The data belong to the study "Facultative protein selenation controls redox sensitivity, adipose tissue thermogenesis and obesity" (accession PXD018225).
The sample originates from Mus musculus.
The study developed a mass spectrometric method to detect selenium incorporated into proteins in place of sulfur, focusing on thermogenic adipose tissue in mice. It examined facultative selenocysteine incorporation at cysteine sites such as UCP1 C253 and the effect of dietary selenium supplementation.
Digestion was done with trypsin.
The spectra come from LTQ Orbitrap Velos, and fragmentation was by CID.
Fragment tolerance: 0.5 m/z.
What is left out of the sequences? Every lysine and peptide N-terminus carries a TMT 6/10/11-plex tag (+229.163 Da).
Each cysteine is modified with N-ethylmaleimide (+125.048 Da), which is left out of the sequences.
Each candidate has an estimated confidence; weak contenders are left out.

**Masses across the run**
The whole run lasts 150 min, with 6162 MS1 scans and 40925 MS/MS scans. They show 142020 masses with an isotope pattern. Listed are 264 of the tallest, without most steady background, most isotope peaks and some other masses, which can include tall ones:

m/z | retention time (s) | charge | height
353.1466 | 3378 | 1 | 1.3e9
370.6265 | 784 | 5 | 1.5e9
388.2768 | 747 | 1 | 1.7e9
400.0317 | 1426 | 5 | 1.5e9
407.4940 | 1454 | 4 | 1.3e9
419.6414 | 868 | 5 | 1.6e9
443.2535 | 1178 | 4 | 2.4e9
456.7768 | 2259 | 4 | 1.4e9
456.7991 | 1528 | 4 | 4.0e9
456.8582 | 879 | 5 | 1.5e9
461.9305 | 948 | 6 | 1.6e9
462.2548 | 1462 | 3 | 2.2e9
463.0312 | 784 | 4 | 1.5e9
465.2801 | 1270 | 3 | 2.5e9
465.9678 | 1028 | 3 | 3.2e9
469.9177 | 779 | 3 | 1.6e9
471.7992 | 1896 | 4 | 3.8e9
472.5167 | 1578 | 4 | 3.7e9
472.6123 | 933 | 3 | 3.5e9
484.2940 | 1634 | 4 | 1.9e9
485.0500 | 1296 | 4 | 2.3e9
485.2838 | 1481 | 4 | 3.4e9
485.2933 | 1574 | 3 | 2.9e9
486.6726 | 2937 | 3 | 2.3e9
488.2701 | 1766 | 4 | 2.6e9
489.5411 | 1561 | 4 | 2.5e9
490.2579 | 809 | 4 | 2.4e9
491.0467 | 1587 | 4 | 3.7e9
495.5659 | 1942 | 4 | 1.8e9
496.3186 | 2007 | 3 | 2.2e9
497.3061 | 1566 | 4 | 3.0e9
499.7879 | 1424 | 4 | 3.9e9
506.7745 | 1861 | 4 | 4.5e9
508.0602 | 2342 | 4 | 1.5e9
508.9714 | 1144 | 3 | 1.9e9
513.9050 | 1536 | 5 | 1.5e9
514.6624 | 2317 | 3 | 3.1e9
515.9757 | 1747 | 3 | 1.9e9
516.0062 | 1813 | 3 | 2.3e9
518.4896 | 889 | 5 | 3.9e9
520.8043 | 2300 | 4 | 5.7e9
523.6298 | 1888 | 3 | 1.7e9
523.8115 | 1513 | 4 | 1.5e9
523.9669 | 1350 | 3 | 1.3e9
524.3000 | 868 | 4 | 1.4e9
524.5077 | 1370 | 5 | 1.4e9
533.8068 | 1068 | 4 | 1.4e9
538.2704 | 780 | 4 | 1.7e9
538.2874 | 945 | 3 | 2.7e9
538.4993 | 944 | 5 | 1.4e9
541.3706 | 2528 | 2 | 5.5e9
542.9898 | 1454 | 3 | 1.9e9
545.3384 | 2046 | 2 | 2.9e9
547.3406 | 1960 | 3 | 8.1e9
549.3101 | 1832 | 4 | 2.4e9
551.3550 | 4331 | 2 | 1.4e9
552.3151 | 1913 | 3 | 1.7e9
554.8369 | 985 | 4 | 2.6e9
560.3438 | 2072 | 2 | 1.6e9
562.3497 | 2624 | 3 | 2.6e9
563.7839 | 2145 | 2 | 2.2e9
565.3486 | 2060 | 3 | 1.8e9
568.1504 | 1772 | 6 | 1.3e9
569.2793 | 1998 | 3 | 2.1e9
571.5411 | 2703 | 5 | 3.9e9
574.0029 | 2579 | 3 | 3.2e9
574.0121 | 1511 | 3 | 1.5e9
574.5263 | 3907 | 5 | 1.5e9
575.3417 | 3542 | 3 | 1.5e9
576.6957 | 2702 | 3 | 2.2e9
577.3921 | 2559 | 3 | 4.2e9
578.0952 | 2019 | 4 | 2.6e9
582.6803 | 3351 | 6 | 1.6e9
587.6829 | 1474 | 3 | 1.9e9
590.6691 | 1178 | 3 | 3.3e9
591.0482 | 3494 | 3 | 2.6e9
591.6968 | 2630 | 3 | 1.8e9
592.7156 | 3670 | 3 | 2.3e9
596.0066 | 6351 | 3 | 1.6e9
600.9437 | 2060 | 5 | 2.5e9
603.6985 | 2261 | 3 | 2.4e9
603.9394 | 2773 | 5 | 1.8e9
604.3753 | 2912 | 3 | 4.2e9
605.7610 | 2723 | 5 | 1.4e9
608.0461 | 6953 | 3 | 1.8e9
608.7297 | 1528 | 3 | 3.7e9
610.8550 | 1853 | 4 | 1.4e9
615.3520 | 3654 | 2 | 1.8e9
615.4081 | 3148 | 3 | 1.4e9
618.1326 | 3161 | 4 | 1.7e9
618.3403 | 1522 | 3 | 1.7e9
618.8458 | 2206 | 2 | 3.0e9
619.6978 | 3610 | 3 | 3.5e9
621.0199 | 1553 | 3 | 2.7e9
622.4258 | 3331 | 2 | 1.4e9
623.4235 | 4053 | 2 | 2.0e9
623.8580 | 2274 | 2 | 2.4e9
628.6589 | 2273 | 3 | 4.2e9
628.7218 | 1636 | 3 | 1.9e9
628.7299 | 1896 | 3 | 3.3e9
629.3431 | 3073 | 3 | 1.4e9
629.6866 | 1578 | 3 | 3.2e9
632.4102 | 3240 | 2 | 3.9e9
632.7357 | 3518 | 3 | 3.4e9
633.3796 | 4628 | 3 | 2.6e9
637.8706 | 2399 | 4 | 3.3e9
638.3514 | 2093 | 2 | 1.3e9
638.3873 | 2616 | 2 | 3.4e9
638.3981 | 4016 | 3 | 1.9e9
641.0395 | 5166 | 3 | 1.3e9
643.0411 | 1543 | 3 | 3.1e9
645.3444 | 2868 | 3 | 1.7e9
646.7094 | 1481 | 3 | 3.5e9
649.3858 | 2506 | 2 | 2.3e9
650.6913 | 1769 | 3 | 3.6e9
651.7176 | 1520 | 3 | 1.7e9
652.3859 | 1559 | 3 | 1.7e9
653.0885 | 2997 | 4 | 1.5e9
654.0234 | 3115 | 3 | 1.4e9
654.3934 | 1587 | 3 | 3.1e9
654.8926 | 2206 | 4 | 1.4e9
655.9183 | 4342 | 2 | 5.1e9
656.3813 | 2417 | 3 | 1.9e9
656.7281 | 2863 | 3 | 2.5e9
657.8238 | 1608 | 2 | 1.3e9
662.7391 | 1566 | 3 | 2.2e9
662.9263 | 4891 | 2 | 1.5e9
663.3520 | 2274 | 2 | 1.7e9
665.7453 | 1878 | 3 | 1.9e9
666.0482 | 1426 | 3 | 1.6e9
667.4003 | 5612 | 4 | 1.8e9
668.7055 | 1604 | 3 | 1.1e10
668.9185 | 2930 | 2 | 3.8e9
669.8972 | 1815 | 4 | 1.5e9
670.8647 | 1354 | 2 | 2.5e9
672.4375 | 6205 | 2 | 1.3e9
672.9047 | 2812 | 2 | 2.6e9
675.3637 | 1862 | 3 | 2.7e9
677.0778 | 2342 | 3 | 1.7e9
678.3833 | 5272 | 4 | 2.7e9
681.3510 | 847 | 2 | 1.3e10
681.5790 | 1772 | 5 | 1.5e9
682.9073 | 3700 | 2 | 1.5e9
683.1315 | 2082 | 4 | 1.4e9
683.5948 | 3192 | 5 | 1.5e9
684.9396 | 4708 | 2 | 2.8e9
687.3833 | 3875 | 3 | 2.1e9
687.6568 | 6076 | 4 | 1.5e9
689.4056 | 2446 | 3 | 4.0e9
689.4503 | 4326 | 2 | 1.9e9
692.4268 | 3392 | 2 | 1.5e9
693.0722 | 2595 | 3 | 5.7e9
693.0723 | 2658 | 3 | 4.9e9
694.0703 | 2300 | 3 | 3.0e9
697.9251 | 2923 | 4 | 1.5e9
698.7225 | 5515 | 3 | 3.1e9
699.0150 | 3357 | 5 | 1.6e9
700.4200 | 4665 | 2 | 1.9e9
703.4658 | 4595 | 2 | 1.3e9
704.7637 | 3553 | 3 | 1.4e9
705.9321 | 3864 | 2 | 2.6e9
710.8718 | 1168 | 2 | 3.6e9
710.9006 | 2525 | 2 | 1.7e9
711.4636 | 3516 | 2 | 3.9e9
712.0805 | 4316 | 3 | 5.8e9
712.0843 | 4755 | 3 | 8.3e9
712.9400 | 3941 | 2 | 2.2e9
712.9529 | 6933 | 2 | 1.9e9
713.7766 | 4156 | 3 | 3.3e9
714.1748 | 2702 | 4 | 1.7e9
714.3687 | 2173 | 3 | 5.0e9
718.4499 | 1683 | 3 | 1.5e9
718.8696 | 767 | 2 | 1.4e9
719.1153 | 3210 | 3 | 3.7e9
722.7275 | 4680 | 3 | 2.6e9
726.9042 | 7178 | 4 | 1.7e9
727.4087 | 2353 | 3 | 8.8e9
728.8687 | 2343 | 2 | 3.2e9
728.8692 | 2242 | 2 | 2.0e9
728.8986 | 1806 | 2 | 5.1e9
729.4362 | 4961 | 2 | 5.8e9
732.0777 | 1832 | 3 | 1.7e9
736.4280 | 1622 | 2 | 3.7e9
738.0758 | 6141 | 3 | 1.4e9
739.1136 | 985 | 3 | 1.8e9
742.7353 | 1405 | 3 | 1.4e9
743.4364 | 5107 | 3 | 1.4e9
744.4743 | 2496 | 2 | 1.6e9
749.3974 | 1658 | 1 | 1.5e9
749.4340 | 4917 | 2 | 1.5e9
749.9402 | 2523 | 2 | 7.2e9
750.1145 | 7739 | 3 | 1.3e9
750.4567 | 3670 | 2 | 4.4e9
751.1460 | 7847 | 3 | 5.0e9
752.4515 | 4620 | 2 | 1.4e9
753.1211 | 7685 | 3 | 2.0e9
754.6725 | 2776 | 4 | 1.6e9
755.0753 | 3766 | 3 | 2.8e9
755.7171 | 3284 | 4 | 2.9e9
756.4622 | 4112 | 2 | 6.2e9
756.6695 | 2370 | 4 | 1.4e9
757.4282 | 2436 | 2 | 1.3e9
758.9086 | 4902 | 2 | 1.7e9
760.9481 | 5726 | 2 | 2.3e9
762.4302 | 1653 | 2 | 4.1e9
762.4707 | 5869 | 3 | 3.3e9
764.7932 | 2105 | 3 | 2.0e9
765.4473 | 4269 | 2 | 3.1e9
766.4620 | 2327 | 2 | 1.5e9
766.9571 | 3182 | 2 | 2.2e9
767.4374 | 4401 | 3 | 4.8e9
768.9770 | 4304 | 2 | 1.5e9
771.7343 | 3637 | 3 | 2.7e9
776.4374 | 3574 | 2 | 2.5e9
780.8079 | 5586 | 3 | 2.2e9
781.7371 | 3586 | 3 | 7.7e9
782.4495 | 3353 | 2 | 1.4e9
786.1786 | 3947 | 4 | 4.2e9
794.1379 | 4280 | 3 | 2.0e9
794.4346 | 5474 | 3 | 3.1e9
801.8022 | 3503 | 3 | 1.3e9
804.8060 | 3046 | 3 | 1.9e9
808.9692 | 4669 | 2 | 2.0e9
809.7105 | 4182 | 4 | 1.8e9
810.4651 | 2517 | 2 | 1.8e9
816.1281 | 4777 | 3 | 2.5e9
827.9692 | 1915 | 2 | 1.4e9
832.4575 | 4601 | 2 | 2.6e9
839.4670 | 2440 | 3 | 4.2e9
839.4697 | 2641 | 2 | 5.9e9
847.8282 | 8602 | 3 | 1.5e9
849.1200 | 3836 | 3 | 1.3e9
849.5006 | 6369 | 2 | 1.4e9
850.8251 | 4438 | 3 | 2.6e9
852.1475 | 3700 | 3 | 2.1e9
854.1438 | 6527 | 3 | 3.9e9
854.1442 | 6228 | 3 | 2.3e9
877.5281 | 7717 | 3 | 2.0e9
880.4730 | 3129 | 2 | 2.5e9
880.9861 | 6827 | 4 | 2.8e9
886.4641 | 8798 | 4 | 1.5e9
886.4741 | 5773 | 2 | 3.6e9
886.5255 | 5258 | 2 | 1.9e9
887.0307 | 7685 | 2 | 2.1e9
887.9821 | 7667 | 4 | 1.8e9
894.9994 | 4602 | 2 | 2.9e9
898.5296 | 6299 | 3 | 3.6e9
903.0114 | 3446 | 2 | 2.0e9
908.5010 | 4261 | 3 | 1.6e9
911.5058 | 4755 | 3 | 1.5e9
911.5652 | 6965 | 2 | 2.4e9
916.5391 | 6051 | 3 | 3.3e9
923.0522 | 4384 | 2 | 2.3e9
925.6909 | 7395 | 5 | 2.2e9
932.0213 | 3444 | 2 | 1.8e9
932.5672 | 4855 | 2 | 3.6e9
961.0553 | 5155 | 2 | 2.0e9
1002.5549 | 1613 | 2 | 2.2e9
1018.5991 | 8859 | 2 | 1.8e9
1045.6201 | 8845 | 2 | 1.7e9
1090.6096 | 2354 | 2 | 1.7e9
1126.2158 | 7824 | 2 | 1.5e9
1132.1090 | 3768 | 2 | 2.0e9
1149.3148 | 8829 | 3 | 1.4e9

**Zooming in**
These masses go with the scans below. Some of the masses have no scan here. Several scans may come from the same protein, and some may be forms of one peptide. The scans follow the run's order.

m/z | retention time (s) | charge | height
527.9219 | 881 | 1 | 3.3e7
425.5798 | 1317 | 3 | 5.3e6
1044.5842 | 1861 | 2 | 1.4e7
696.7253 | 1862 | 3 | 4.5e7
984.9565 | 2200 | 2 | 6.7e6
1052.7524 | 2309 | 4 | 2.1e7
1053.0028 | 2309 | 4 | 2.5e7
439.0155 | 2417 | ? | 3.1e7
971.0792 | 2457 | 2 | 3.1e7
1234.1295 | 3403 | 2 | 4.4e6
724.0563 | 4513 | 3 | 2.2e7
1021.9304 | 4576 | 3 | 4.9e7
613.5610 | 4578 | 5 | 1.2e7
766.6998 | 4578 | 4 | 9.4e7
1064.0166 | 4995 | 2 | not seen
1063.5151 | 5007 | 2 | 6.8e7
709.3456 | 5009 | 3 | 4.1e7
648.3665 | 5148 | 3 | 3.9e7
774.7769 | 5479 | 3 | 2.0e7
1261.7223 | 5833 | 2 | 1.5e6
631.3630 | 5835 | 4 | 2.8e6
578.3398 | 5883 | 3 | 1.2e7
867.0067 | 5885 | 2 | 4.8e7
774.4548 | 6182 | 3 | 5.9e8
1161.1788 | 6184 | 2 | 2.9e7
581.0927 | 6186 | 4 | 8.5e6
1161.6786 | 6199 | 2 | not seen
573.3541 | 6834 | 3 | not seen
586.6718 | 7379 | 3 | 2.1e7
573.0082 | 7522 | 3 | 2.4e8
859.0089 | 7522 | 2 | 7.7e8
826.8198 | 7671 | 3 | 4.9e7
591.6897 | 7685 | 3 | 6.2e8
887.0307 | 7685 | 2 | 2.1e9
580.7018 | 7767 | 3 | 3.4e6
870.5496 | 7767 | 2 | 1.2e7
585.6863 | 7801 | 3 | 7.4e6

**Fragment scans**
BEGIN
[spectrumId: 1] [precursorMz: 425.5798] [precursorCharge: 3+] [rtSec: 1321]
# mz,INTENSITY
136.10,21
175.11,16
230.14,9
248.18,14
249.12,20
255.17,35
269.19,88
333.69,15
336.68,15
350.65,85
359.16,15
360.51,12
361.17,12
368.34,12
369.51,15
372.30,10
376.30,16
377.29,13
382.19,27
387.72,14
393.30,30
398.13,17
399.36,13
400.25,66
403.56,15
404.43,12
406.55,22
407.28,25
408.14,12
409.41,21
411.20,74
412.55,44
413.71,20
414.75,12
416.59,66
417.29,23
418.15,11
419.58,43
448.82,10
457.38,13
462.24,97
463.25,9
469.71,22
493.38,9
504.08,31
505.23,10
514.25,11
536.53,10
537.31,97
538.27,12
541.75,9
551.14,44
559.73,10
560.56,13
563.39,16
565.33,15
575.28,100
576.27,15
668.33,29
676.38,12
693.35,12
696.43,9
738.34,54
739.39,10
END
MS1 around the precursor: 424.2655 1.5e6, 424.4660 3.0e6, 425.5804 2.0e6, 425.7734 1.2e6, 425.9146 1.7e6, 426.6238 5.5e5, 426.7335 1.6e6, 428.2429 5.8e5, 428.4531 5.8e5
Peptide: GIHYITWR
Match confidence: 99%
From: EGF domain-specific O-linked N-acetylglucosamine transferase (Eogt, Q8BYW9)
What each peak is:
mz,ion
136.10,Imm-Y
175.11,y1
269.19,b3++
350.65,b4++
361.17,y2
372.30,a2
400.25,b2
407.28,b5++
419.58,prec-H2O+++
462.24,y3
463.25,y3 isotope
537.31,b3
538.27,b3 isotope
551.14,b7++
575.28,y4
576.27,y4 isotope
738.34,y5
739.39,y5 isotope

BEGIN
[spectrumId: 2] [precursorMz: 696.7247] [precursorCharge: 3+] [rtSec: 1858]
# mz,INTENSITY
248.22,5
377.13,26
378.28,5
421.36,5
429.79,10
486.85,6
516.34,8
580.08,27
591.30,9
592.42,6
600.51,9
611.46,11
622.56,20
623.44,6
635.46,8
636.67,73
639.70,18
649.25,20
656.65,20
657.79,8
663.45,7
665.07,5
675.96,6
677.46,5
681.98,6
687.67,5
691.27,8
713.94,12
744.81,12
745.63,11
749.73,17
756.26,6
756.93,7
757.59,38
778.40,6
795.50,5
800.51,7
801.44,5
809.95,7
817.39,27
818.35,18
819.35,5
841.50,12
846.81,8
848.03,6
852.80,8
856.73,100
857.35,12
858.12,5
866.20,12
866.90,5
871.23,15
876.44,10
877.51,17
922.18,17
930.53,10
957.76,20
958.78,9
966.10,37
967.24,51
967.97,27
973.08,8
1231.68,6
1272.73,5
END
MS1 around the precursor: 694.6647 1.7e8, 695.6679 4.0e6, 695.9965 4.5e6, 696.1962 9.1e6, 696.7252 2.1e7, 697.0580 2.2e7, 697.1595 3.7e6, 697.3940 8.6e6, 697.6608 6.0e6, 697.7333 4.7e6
Peptide: QLESNKIPEVDMAR
Match confidence: 99%
From: Prosaposin (Psap, Q61207)
What each peak is:
mz,ion
377.13,y3
378.28,y3 isotope
580.08,b6++
591.30,y5
600.51,b3
635.46,y9-H2O++
636.67,b7++
675.96,b8-H2O++
744.81,y11++
749.73,b9++
817.39,y7
818.35,y7 isotope
856.73,b11++
866.20,y13++
922.18,b12++
930.53,y8
957.76,b13++

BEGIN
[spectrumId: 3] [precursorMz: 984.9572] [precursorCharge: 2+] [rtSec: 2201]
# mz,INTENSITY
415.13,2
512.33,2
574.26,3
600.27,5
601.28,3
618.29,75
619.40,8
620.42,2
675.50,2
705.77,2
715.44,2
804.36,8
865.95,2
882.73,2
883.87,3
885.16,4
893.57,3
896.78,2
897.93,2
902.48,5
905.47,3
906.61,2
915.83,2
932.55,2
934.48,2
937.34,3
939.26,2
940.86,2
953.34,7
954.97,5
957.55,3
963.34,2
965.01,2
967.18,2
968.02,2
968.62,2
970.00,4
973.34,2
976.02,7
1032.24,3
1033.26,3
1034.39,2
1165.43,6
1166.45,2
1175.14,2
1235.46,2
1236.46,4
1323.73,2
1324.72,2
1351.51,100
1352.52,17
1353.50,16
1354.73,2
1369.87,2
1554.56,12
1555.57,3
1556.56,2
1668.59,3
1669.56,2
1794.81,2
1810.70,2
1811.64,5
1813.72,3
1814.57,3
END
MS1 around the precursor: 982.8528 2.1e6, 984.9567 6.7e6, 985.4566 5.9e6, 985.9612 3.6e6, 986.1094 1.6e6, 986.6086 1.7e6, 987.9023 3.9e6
Peptide: ANPYECGFDPTSSAR
Match confidence: 99%
From: NADH-ubiquinone oxidoreductase chain 3 (mt-Nd3, P03899)
What each peak is:
mz,ion
415.13,b2
600.27,y6-H2O
618.29,y6
619.40,y6 isotope
804.36,b5
937.34,y9
976.02,prec-H2O++
1032.24,b6
1165.43,y10
1166.45,y10 isotope
1236.46,b8
1351.51,b9
1352.52,b9 isotope
1554.56,y13
1555.57,y13 isotope
1668.59,y14
1669.56,y14 isotope

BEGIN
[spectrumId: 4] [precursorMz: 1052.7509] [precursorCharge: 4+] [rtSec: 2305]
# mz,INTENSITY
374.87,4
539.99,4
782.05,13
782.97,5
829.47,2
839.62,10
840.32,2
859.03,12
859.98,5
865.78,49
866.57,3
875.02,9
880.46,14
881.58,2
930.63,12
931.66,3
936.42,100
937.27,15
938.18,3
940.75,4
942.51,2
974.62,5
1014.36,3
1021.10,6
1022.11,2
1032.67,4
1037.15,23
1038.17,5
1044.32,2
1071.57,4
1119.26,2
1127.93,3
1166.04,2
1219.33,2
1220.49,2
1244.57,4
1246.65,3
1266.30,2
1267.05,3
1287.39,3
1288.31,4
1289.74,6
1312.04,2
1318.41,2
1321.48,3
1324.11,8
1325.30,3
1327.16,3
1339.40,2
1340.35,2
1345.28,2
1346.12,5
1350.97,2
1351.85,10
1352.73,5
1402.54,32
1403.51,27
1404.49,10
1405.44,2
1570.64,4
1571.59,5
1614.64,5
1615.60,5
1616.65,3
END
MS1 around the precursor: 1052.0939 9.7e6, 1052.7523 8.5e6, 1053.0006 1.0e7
Peptide: LECELESEDPDKGGNESDDLANGETGGDRSEK
Match confidence: 90%
From: Transport and Golgi organization protein 1 homolog (Mia3, Q8BI84)
What each peak is:
mz,ion
374.87,y4++
539.99,y8++
782.05,y13++
829.47,b4
839.62,y14++
865.78,y21+++
936.42,y23+++
942.51,b5
1071.57,b6
1119.26,y20++
1266.30,b18++
1402.54,b9
1403.51,b9 isotope
1614.64,b11
1615.60,b11 isotope

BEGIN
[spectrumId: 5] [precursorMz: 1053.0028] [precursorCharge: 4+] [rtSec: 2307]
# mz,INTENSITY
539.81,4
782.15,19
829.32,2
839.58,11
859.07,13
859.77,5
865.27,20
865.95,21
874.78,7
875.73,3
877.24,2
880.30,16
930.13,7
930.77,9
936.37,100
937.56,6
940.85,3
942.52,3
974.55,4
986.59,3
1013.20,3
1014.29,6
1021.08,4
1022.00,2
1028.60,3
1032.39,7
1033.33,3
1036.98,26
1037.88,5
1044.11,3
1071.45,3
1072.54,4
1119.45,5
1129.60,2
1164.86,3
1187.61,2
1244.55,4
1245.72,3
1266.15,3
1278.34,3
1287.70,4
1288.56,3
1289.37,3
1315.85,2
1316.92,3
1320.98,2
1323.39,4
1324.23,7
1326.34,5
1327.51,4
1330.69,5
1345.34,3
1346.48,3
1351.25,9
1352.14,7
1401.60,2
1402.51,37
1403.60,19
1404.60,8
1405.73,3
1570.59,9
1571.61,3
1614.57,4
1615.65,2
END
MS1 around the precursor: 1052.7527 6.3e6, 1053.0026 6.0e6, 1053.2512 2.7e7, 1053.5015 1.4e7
Peptide: LECELESEDPDKGGNESDDLANGETGGDRSEK as its M+1 isotope
Match confidence: 85%
From: Transport and Golgi organization protein 1 homolog (Mia3, Q8BI84)
What each peak is:
mz,ion
782.15,y13++
829.32,b4
839.58,y14++
936.37,y23+++
942.52,b5
1071.45,b6
1266.15,b18++
1287.70,b8
1288.56,b8 isotope
1402.51,b9
1614.57,b11
1615.65,b11 isotope

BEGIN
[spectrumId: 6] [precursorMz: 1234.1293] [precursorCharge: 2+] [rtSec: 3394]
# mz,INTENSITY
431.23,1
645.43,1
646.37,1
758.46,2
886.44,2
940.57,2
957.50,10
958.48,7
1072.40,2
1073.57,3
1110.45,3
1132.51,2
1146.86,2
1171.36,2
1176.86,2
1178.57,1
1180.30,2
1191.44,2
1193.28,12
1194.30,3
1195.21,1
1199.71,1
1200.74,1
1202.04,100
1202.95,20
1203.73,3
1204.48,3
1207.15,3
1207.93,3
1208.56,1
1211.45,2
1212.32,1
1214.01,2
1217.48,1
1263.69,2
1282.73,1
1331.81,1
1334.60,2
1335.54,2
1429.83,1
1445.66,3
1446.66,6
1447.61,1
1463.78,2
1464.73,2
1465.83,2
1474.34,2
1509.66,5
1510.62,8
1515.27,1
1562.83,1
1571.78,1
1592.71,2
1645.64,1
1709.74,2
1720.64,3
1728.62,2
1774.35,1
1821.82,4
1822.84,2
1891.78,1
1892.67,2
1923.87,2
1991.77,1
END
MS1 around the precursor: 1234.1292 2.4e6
Peptide: VM[Oxidation]VATQQEMMDAQ[Deamidated]LTLQQR
Match confidence: 55%
Could also be: VM[Oxidation]VATQQEMMDAQLTLQQR as its M+1 isotope - 30%
From: NADH dehydrogenase [ubiquinone] 1 beta subcomplex subunit 7 (Ndufb7, Q9CR61)
What each peak is, assuming the first:
mz,ion
431.23,y3
758.46,y6
958.48,y8
1073.57,y9
1132.51,b8
1204.48,y10
1446.66,y12-H2O
1464.73,y12
1465.83,y12 isotope
1509.66,b11
1592.71,y13
1709.74,b13
1720.64,y14
1821.82,y15
1923.87,b15

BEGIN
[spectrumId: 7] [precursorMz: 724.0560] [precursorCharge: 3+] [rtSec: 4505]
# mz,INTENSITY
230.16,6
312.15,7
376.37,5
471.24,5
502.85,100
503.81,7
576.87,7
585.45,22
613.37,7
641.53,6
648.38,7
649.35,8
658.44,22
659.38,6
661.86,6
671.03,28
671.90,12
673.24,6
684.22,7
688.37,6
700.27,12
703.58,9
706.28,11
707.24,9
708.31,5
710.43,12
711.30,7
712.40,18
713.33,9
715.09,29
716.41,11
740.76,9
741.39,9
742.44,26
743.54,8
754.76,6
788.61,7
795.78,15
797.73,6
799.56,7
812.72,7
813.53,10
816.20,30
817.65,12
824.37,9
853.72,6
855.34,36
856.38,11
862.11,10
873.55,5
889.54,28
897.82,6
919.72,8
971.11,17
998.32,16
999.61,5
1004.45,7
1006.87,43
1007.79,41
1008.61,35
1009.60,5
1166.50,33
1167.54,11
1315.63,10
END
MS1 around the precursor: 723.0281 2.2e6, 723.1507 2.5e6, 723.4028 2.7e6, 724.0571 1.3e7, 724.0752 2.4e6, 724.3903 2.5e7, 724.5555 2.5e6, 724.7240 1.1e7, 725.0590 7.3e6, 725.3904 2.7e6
Peptide: YGYEIPVDMLCKR
Match confidence: 99%
From: Proteasome subunit alpha type-6 (Psma6, Q9QUM9)
What each peak is:
mz,ion
502.85,y5++
613.37,b3
658.44,y8++
715.09,y9++
742.44,b4 or y3-H2O
855.34,b5
856.38,b5 isotope
873.55,y4
889.54,y12++
998.32,b12++
1004.45,y5
1166.50,b8
1167.54,b8 isotope
1315.63,y8

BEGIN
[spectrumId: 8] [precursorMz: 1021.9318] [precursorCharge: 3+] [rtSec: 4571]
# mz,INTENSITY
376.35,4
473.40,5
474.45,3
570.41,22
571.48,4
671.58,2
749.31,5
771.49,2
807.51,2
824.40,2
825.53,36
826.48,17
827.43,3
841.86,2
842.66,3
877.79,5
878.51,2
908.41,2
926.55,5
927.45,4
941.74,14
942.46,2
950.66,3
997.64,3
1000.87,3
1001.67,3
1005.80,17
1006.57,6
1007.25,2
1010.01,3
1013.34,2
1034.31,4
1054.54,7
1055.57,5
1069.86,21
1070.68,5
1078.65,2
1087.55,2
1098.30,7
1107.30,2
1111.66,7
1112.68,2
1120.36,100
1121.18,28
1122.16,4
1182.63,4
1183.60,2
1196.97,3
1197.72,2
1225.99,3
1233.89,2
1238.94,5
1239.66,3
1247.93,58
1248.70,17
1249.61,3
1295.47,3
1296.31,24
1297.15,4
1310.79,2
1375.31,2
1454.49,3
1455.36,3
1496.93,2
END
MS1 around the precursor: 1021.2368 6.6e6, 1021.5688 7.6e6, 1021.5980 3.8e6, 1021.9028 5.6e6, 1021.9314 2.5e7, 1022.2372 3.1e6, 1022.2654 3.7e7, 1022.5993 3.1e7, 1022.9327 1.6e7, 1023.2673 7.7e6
Peptide: SPKPLLTGLMWAQQGATPGTPPK
Match confidence: 99%
From: Mannosyl-oligosaccharide glucosidase (Mogs, Q80UM7)
What each peak is:
mz,ion
376.35,y1
473.40,y2
570.41,y3
571.48,y3 isotope
671.58,y4
771.49,b3
825.53,y6
826.48,y6 isotope
877.79,b12++
926.55,y7
927.45,y7 isotope
941.74,b13++
997.64,y8
1005.80,b14++
1034.31,b15++
1054.54,y9
1055.57,y9 isotope
1069.86,b16++
1120.36,b17++
1182.63,y10
1183.60,y10 isotope
1247.93,b20++
1296.31,b21++
1310.79,y11
1496.93,b10

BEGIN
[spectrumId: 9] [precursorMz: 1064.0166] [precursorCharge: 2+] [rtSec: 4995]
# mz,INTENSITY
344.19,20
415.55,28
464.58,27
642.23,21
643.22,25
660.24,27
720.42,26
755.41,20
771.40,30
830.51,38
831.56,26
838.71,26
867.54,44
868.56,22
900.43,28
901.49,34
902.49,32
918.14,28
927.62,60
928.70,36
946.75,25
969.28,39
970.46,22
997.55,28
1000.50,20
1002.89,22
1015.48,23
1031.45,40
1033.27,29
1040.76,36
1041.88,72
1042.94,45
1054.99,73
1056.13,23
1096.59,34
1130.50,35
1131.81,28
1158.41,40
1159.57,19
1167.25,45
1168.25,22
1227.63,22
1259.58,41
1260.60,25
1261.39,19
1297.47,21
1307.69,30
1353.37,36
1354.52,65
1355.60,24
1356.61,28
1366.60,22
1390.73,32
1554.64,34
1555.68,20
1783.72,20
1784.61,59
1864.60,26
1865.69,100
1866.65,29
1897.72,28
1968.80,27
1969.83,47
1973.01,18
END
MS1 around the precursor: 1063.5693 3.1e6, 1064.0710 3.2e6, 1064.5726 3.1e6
Peptide: ITESIGCVMTGMTADSR as its M+1 isotope
Match confidence: 90%
From: Proteasome subunit alpha type-6 (Psma6, Q9QUM9)
What each peak is:
mz,ion
642.23,b4-H2O
660.24,b4
755.41,b5-H2O
830.51,b6
831.56,b6 isotope
969.28,y9
970.46,y9 isotope
1353.37,y12
1783.72,y16
1864.60,b15

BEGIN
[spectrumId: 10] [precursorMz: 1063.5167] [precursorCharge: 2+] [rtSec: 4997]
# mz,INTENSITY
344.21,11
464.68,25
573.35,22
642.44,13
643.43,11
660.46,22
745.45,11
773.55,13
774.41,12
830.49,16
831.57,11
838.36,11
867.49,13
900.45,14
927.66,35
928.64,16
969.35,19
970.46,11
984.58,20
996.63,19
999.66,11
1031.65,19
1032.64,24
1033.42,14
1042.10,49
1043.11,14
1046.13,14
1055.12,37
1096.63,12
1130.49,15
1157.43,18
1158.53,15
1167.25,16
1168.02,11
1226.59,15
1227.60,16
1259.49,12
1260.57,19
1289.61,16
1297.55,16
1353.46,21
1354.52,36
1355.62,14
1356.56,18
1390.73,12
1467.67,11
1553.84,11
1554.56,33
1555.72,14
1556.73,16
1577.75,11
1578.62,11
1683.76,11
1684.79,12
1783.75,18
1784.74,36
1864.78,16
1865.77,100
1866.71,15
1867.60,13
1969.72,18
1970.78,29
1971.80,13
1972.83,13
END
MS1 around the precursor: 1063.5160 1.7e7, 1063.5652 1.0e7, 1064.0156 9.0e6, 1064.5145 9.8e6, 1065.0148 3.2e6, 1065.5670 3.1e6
Peptide: ITESIGCVMTGMTADSR
Match confidence: 99%
From: Proteasome subunit alpha type-6 (Psma6, Q9QUM9)
What each peak is:
mz,ion
573.35,b3
642.44,b4-H2O
660.46,b4
745.45,a5
773.55,b5
830.49,b6
831.57,b6 isotope
838.36,y8
969.35,y9
970.46,y9 isotope
1353.46,y12
1577.75,b12
1578.62,b12 isotope
1783.75,y16
1864.78,b15

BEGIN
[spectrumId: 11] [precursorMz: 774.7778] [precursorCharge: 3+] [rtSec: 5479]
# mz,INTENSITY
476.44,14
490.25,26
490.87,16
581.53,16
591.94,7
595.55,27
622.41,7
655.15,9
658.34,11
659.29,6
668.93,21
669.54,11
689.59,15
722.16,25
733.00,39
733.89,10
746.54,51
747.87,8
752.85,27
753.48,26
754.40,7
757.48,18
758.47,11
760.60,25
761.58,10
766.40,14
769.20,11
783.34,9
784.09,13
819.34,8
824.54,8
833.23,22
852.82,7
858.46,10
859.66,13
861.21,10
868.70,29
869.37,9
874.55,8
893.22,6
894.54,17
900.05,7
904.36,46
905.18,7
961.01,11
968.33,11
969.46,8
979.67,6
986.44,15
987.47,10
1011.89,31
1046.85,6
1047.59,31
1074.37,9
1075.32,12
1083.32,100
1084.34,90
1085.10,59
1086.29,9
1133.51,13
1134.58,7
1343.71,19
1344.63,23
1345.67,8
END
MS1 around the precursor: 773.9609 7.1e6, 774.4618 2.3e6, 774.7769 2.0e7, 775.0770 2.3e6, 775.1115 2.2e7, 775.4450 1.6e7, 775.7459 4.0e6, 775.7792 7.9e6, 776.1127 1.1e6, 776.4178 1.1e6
Peptide: ASFSKPLFQTVAAICR
Match confidence: 99%
From: Fermitin family homolog 3 (Fermt3, Q8K1B8)
What each peak is:
mz,ion
490.25,b5++
595.55,b7++
622.41,b4
658.34,y5
668.93,b8++
733.00,b9++
757.48,y6
758.47,y6 isotope
783.34,b10++
833.23,b11++
858.46,y7
859.66,b12-H2O++
868.70,b12++
894.54,y13++
904.36,b13++
961.01,b14++
968.33,y14++
979.67,b5
986.44,y8
987.47,y8 isotope
1011.89,y15++
1133.51,y9
1134.58,y9 isotope
1343.71,y11

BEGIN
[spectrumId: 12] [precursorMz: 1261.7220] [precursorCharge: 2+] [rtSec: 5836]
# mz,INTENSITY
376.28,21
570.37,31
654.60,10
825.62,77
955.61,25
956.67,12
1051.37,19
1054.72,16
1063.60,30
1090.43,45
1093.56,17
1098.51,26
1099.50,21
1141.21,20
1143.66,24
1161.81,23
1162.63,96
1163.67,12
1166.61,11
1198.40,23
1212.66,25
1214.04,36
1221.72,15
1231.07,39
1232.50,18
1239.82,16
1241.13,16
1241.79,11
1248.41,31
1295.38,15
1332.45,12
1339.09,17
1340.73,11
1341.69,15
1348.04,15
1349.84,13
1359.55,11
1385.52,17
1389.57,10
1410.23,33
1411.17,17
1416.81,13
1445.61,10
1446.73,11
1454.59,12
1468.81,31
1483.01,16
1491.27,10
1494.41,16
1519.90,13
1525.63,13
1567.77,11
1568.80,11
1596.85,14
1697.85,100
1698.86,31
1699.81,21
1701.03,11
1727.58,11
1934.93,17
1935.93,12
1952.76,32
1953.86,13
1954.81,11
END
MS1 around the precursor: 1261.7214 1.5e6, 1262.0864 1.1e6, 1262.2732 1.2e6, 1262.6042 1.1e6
Relative to scan 8, this peptide measures about 541.34 Da lighter. Shared peaks include that scan's y1, y3, y6 and y9. Moved by the same mass: that scan's b10 to 955.61 (b7 here).
Peptide: PLLTGLMWAQQGATPGTPPK
Match confidence: 99%
From: Mannosyl-oligosaccharide glucosidase (Mogs, Q80UM7)
What each peak is:
mz,ion
376.28,y1
570.37,y3
825.62,y6
955.61,b7
956.67,b7 isotope
1054.72,y9
1098.51,y19++
1212.66,b9
1340.73,b10
1468.81,b11
1567.77,y13
1568.80,y13 isotope
1596.85,b13
1697.85,b14
1698.86,y14
1699.81,y14 isotope
1934.93,b17-H2O
1935.93,b17-H2O isotope

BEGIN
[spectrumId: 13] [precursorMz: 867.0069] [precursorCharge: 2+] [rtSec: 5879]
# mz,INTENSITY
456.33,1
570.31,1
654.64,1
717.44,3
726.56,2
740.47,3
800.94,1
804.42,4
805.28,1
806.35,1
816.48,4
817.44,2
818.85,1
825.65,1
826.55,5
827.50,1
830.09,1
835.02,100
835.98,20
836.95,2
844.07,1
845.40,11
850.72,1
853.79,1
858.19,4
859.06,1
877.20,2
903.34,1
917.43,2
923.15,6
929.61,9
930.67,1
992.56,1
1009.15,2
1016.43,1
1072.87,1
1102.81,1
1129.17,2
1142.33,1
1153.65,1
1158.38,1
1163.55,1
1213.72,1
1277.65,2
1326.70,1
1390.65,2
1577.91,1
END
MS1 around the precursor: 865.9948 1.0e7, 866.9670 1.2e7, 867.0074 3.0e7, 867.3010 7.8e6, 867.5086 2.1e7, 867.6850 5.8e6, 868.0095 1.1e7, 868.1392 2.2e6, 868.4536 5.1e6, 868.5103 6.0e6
Peptide: LLNFVLPNM[Oxidation]TLGR
Match confidence: 90%
From: Monoglyceride lipase (Mgll, O35678)
What each peak is:
mz,ion
717.44,b4
804.42,y7
805.28,y7 isotope
816.48,b5
817.44,b5 isotope
858.19,prec-H2O++
917.43,y8
929.61,b6
930.67,b6 isotope

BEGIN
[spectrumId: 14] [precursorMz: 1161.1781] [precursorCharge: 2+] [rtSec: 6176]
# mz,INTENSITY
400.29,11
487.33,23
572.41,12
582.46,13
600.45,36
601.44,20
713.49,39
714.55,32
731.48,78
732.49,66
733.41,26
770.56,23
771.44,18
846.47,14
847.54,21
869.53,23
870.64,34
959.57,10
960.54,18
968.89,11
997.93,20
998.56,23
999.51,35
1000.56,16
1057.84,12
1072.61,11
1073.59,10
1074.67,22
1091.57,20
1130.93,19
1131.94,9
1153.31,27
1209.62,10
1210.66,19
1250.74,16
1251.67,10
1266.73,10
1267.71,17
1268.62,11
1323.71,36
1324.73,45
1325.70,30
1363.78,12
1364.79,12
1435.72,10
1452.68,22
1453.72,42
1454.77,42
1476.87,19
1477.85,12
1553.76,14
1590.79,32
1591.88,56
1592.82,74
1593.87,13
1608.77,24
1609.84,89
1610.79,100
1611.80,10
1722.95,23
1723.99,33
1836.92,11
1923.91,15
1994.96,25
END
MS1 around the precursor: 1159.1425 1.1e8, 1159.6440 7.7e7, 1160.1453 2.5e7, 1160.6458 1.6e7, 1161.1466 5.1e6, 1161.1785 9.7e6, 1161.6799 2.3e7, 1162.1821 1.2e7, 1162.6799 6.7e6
Peptide: VASLIGVEGGHLIDSSLGVLR
Match confidence: 99%
From: Dipeptidase 1 (Dpep1, P31428)
What each peak is:
mz,ion
400.29,b2
487.33,b3
572.41,a4
582.46,b4-H2O
600.45,b4
713.49,b5
731.48,y7
770.56,b6
846.47,y8
869.53,b7
959.57,y9
998.56,b8
1072.61,y10
1209.62,y11
1266.73,y12
1323.71,y13
1435.72,y14-NH3
1452.68,y14
1590.79,b14
1608.77,y16

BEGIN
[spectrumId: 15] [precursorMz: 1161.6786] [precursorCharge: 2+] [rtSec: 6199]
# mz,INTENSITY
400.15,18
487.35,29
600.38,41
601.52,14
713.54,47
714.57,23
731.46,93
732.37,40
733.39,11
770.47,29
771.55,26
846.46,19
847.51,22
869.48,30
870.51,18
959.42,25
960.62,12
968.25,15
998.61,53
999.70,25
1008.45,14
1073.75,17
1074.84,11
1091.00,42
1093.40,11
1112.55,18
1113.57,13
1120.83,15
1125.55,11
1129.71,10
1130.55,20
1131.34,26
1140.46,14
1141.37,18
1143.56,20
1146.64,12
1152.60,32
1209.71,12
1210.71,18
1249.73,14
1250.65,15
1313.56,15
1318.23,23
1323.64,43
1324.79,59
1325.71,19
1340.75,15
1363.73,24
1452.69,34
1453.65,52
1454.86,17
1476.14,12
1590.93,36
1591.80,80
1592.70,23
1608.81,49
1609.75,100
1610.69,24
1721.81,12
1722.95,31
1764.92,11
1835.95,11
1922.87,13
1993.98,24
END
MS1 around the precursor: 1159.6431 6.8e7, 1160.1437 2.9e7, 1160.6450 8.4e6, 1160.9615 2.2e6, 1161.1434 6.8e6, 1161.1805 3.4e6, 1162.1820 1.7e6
Peptide: VASLIGVEGGHLIDSSLGVLR as its M+1 isotope
Match confidence: 99%
From: Dipeptidase 1 (Dpep1, P31428)
What each peak is:
mz,ion
400.15,b2
487.35,b3
600.38,b4
601.52,b4 isotope
713.54,b5
714.57,b5 isotope
731.46,y7
732.37,y7 isotope
770.47,b6
846.46,y8
869.48,b7
870.51,b7 isotope
959.42,y9
968.25,b18++
998.61,b8
999.70,b8 isotope
1112.55,b10
1113.57,b10 isotope
1209.71,y11
1249.73,b11
1323.64,y13
1452.69,y14
1590.93,b14
1608.81,y16
1721.81,y17
1764.92,b16

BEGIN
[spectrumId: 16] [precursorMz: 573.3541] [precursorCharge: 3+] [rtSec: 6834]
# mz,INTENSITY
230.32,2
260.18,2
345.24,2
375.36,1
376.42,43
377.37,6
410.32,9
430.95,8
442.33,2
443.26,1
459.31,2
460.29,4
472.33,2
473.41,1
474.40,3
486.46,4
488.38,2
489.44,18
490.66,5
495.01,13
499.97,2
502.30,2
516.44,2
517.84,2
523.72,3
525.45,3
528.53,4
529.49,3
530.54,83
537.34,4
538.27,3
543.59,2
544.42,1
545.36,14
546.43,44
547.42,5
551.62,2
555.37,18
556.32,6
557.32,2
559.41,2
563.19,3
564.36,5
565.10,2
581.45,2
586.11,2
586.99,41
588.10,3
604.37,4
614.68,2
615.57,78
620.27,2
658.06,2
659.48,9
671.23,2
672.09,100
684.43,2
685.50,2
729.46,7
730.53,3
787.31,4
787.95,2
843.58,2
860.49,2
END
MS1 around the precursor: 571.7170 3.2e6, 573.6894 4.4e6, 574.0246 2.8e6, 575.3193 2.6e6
Peptide: FAPAIMQALGIK
Match confidence: 99%
From: Threonine synthase-like 1 (Thnsl1, Q8BH55)
What each peak is:
mz,ion
376.42,y1
430.95,b6++
489.44,y2
495.01,b7++
530.54,b8++
545.36,b3
546.43,y3
547.42,y3 isotope
586.99,b9++
615.57,b10++
659.48,y4
672.09,b11++
729.46,b5
860.49,b6

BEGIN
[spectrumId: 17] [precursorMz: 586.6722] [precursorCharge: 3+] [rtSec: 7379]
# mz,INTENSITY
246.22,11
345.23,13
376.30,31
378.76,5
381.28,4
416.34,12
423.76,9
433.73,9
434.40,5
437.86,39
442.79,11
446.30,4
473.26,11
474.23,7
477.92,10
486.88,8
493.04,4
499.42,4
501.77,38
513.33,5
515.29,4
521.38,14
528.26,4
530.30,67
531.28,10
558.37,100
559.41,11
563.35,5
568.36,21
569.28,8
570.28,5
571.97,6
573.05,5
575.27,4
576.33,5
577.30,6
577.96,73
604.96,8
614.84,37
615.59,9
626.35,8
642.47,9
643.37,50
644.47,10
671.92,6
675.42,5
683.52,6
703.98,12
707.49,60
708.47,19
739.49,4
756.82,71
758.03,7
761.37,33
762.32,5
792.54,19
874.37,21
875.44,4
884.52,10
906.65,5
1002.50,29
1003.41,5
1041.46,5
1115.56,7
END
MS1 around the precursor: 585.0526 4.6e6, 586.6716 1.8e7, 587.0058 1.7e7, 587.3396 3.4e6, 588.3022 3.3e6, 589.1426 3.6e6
Peptide: VCFGIQLLNAVAR
Match confidence: 99%
From: Monoglyceride lipase (Mgll, O35678)
What each peak is:
mz,ion
246.22,y2
345.23,y3
378.76,y7++
416.34,y4
437.86,b5++
442.79,y8++
499.42,y9++
501.77,b6++
513.33,y5-NH3
530.30,y5
531.28,y5 isotope
558.37,b7++
614.84,b8++
626.35,y6-NH3
643.37,y6
644.47,y6 isotope
671.92,b9++
707.49,b10++
756.82,b11++
761.37,b4
762.32,b4 isotope
792.54,b12++
874.37,b5
875.44,b5 isotope
884.52,y8
1002.50,b6
1003.41,b6 isotope
1115.56,b7

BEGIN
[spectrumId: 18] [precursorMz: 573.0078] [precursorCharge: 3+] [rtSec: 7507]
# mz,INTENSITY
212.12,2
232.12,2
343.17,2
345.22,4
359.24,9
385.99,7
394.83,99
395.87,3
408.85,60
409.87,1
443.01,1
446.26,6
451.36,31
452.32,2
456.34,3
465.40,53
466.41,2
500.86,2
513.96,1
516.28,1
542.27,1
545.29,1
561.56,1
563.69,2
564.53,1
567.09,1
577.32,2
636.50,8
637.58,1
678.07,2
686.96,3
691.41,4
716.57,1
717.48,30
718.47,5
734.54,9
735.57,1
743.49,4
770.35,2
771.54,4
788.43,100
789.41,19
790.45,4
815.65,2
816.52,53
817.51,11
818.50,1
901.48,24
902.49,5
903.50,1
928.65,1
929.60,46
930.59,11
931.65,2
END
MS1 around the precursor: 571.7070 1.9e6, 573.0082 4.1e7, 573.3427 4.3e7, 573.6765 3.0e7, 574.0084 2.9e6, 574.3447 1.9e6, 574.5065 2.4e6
Compared with scan 13, this peptide measures about 16.00 Da lighter. The peaks in common include that scan's b4, b5 and b6. Moved by the same mass: that scan's y7 to 788.43, y8 to 901.48.
Peptide: LLNFVLPNMTLGR
Match confidence: 99%
From: Monoglyceride lipase (Mgll, O35678)
What each peak is:
mz,ion
232.12,y2
343.17,b1
345.22,y3
359.24,b4++
394.83,y7++
408.85,b5++
446.26,y4
451.36,y8++
456.34,b2
465.40,b6++
577.32,y5
636.50,b9++
686.96,b10++
691.41,y6
717.48,b4
718.47,b4 isotope
734.54,b11-H2O++
743.49,b11++
788.43,y7
789.41,y7 isotope
816.52,b5
817.51,b5 isotope
901.48,y8
902.49,y8 isotope
929.60,b6
930.59,b6 isotope

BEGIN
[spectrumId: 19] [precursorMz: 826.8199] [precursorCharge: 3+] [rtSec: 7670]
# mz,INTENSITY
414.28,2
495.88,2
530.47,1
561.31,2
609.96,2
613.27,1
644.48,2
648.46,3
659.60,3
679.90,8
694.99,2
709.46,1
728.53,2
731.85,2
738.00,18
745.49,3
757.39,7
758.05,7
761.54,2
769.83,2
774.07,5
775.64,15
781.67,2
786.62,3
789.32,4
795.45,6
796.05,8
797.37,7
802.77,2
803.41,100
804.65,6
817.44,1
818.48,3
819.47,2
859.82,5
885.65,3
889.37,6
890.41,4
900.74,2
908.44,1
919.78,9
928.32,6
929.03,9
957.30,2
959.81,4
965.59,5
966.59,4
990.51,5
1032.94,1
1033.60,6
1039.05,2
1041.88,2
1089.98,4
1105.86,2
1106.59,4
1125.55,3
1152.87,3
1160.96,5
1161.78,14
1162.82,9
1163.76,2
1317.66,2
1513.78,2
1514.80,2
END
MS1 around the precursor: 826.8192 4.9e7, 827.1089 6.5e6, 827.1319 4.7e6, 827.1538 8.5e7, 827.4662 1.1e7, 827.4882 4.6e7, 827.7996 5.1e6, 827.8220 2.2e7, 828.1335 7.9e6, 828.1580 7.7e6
Peptide: ALFSIGFPVAKPLLYCR
Match confidence: 99%
From: Acyl-CoA dehydrogenase family member 11 (Acad11, Q80XL6)
What each peak is:
mz,ion
414.28,b2
648.46,b4
659.60,y8++
757.39,y10++
761.54,b5
795.45,b11++
818.48,b6
819.47,b6 isotope
889.37,y6
900.74,b13++
957.30,b14++
959.81,y14++
965.59,b7
966.59,b7 isotope
1152.87,b16++
1161.78,b9
1162.82,b9 isotope
1513.78,y10
1514.80,y10 isotope

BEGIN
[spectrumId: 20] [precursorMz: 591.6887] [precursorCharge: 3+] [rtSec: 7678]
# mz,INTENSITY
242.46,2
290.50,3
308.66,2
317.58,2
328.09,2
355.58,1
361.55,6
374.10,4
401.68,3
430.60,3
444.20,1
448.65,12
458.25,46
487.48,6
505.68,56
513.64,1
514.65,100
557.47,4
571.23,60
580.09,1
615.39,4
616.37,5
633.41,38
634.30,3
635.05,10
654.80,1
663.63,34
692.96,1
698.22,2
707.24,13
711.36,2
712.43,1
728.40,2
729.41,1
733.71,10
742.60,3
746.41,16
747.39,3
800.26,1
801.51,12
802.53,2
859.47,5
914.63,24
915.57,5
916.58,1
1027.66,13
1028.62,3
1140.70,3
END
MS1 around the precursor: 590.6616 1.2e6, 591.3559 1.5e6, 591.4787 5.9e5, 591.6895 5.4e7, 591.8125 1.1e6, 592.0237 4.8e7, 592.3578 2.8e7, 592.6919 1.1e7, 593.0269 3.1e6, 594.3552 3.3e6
Peptide: LTLPFLLLQGSADR
Match confidence: 99%
From: Monoglyceride lipase (Mgll, O35678)
What each peak is:
mz,ion
374.10,y7++
430.60,y8++
514.65,b7++
557.47,b3
571.23,b8++
615.39,y6-H2O
616.37,y6-NH3
633.41,y6
634.30,y6 isotope
635.05,b9++
663.63,b10++
698.22,b11-H2O++
707.24,b11++ or y13-H2O++
733.71,b12-H2O++
742.60,b12++
746.41,y7
747.39,y7 isotope
801.51,b5
802.53,b5 isotope
859.47,y8
914.63,b6
915.57,b6 isotope
1027.66,b7
1028.62,b7 isotope
1140.70,b8

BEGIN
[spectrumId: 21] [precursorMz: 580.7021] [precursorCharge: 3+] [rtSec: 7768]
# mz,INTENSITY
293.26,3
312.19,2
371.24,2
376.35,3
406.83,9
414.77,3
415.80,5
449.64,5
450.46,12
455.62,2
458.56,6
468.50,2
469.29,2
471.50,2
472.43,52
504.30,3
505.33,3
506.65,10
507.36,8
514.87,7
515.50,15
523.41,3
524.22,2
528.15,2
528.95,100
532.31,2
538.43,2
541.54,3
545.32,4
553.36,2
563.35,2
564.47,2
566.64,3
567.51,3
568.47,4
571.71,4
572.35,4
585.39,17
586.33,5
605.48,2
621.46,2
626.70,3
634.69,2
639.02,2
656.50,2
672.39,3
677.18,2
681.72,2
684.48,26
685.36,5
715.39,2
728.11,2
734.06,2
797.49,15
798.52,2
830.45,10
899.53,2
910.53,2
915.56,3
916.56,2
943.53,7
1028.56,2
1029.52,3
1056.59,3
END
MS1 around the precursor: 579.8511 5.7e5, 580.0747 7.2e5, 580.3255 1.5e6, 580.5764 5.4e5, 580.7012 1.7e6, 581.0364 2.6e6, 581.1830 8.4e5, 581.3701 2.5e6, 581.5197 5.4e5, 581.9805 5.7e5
Peptide: SEILSAILVPLTVR
Match confidence: 90%
From: Alpha-ketoglutarate-dependent dioxygenase FTO (Fto, Q8BGW1)
What each peak is:
mz,ion
472.43,b7++
528.95,b8++
585.39,y5
586.33,y5 isotope
672.39,b4
684.48,y6
685.36,y6 isotope
734.06,b12++
797.49,y7
798.52,y7 isotope
830.45,b6
943.53,b7
1056.59,b8

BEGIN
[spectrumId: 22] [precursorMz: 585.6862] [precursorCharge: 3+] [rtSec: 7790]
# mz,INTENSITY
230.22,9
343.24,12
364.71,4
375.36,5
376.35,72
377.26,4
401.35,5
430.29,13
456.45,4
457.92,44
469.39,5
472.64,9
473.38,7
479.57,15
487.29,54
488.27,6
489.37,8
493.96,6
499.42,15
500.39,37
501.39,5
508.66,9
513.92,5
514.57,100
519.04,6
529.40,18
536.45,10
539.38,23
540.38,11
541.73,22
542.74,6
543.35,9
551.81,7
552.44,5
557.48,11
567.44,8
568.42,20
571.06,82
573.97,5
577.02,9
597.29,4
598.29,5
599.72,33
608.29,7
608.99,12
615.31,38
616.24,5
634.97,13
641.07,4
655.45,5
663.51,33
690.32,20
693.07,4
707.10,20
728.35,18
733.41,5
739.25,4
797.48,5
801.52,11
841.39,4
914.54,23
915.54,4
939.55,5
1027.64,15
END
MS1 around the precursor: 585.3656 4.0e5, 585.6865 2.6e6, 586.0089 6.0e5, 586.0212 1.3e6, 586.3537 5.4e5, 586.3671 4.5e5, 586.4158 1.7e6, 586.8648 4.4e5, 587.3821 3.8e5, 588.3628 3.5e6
Relative to scan 20, the neutral mass is about 18.01 Da lighter. Recurring here: scan 20's b3, b5, b6, b7, b7++, b8++, b9++ and b10++. Moved by the same mass, divided by the ion's charge: that scan's b12++ to 733.41, y6 to 615.31, y7 to 728.35, y7++ to 364.71, y8 to 841.39.
Peptide: LTLPFLLLQGS[Dehydrated]ADR
Match confidence: 60%
Could also be: LTLPFLLLQGSAD[Dehydrated]R - 25%
From: Monoglyceride lipase (Mgll, O35678)
What each peak is, assuming the first:
mz,ion
343.24,b1
364.71,y7++
430.29,y4
457.92,b6++
487.29,y5
488.27,y5 isotope
514.57,b7++
529.40,a3
539.38,b3-H2O
540.38,b3-H2O isotope
557.48,b3
571.06,b8++
597.29,y6-H2O
598.29,y6-NH3
599.72,y11++
615.31,y6
616.24,y6 isotope
634.97,b9++
663.51,b10++
707.10,y13++
728.35,y7
733.41,b12++
801.52,b5
841.39,y8
914.54,b6
915.54,b6 isotope
1027.64,b7

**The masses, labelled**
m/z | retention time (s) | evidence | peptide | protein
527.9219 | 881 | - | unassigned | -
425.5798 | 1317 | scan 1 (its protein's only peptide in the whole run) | GIHYITWR | Eogt (rests on one peptide)
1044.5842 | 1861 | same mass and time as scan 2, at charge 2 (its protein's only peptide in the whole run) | QLESNKIPEVDMAR | Psap (rests on one peptide)
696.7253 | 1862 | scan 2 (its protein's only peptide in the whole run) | QLESNKIPEVDMAR | Psap (rests on one peptide)
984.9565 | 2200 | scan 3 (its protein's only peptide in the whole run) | ANPYECGFDPTSSAR | mt-Nd3 (rests on one peptide)
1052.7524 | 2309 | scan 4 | LECELESEDPDKGGNESDDLANGETGGDRSEK | Mia3
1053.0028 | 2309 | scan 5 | LECELESEDPDKGGNESDDLANGETGGDRSEK as its M+1 isotope | Mia3
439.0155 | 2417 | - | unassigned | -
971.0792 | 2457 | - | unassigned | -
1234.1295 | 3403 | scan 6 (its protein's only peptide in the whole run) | VM[Oxidation]VATQQEMMDAQ[Deamidated]LTLQQR (uncertain) | Ndufb7 (rests on one peptide)
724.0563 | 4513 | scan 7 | YGYEIPVDMLCKR | Psma6
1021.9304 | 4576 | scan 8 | SPKPLLTGLMWAQQGATPGTPPK | Mogs
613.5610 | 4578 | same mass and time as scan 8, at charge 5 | SPKPLLTGLMWAQQGATPGTPPK | Mogs
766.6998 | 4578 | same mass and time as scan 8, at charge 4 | SPKPLLTGLMWAQQGATPGTPPK | Mogs
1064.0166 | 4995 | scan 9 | ITESIGCVMTGMTADSR as its M+1 isotope | Psma6
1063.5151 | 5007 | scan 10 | ITESIGCVMTGMTADSR | Psma6
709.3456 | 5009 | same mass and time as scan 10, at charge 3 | ITESIGCVMTGMTADSR | Psma6
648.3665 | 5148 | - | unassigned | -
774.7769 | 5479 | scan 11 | ASFSKPLFQTVAAICR | Fermt3
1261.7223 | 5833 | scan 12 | PLLTGLMWAQQGATPGTPPK | Mogs
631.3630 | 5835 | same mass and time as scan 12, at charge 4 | PLLTGLMWAQQGATPGTPPK | Mogs
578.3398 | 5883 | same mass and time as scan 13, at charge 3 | LLNFVLPNM[Oxidation]TLGR | Mgll
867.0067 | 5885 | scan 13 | LLNFVLPNM[Oxidation]TLGR | Mgll
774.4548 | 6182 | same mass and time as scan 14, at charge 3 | VASLIGVEGGHLIDSSLGVLR | Dpep1
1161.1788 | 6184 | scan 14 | VASLIGVEGGHLIDSSLGVLR | Dpep1
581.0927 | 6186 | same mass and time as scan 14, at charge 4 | VASLIGVEGGHLIDSSLGVLR | Dpep1
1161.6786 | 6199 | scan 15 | VASLIGVEGGHLIDSSLGVLR as its M+1 isotope | Dpep1
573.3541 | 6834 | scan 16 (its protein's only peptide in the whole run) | FAPAIMQALGIK | Thnsl1 (rests on one peptide)
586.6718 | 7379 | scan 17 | VCFGIQLLNAVAR | Mgll
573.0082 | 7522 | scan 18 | LLNFVLPNMTLGR | Mgll
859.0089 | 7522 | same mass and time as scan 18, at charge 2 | LLNFVLPNMTLGR | Mgll
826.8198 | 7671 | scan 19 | ALFSIGFPVAKPLLYCR | Acad11
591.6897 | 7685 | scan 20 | LTLPFLLLQGSADR | Mgll
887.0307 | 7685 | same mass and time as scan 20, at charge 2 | LTLPFLLLQGSADR | Mgll
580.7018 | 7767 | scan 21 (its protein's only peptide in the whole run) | SEILSAILVPLTVR | Fto (rests on one peptide)
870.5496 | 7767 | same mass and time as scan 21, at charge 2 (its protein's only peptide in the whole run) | SEILSAILVPLTVR | Fto (rests on one peptide)
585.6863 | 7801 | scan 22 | LTLPFLLLQGS[Dehydrated]ADR (site uncertain) | Mgll

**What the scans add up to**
- Scans 7, 9 and 10: 2 peptides of Proteasome subunit alpha type-6 (Psma6, Q9QUM9). These scans cover residues 72-88 and 105-117 of its 246 residues.
- Scans 8 and 12: 2 peptides of Mannosyl-oligosaccharide glucosidase (Mogs, Q80UM7). These scans cover residues 109-131 of its 834 residues.
- Scans 13, 17, 18, 20 and 22: 3 peptides of Monoglyceride lipase (Mgll, O35678). These scans cover residues 166-178, 207-219 and 227-240 of its 303 residues.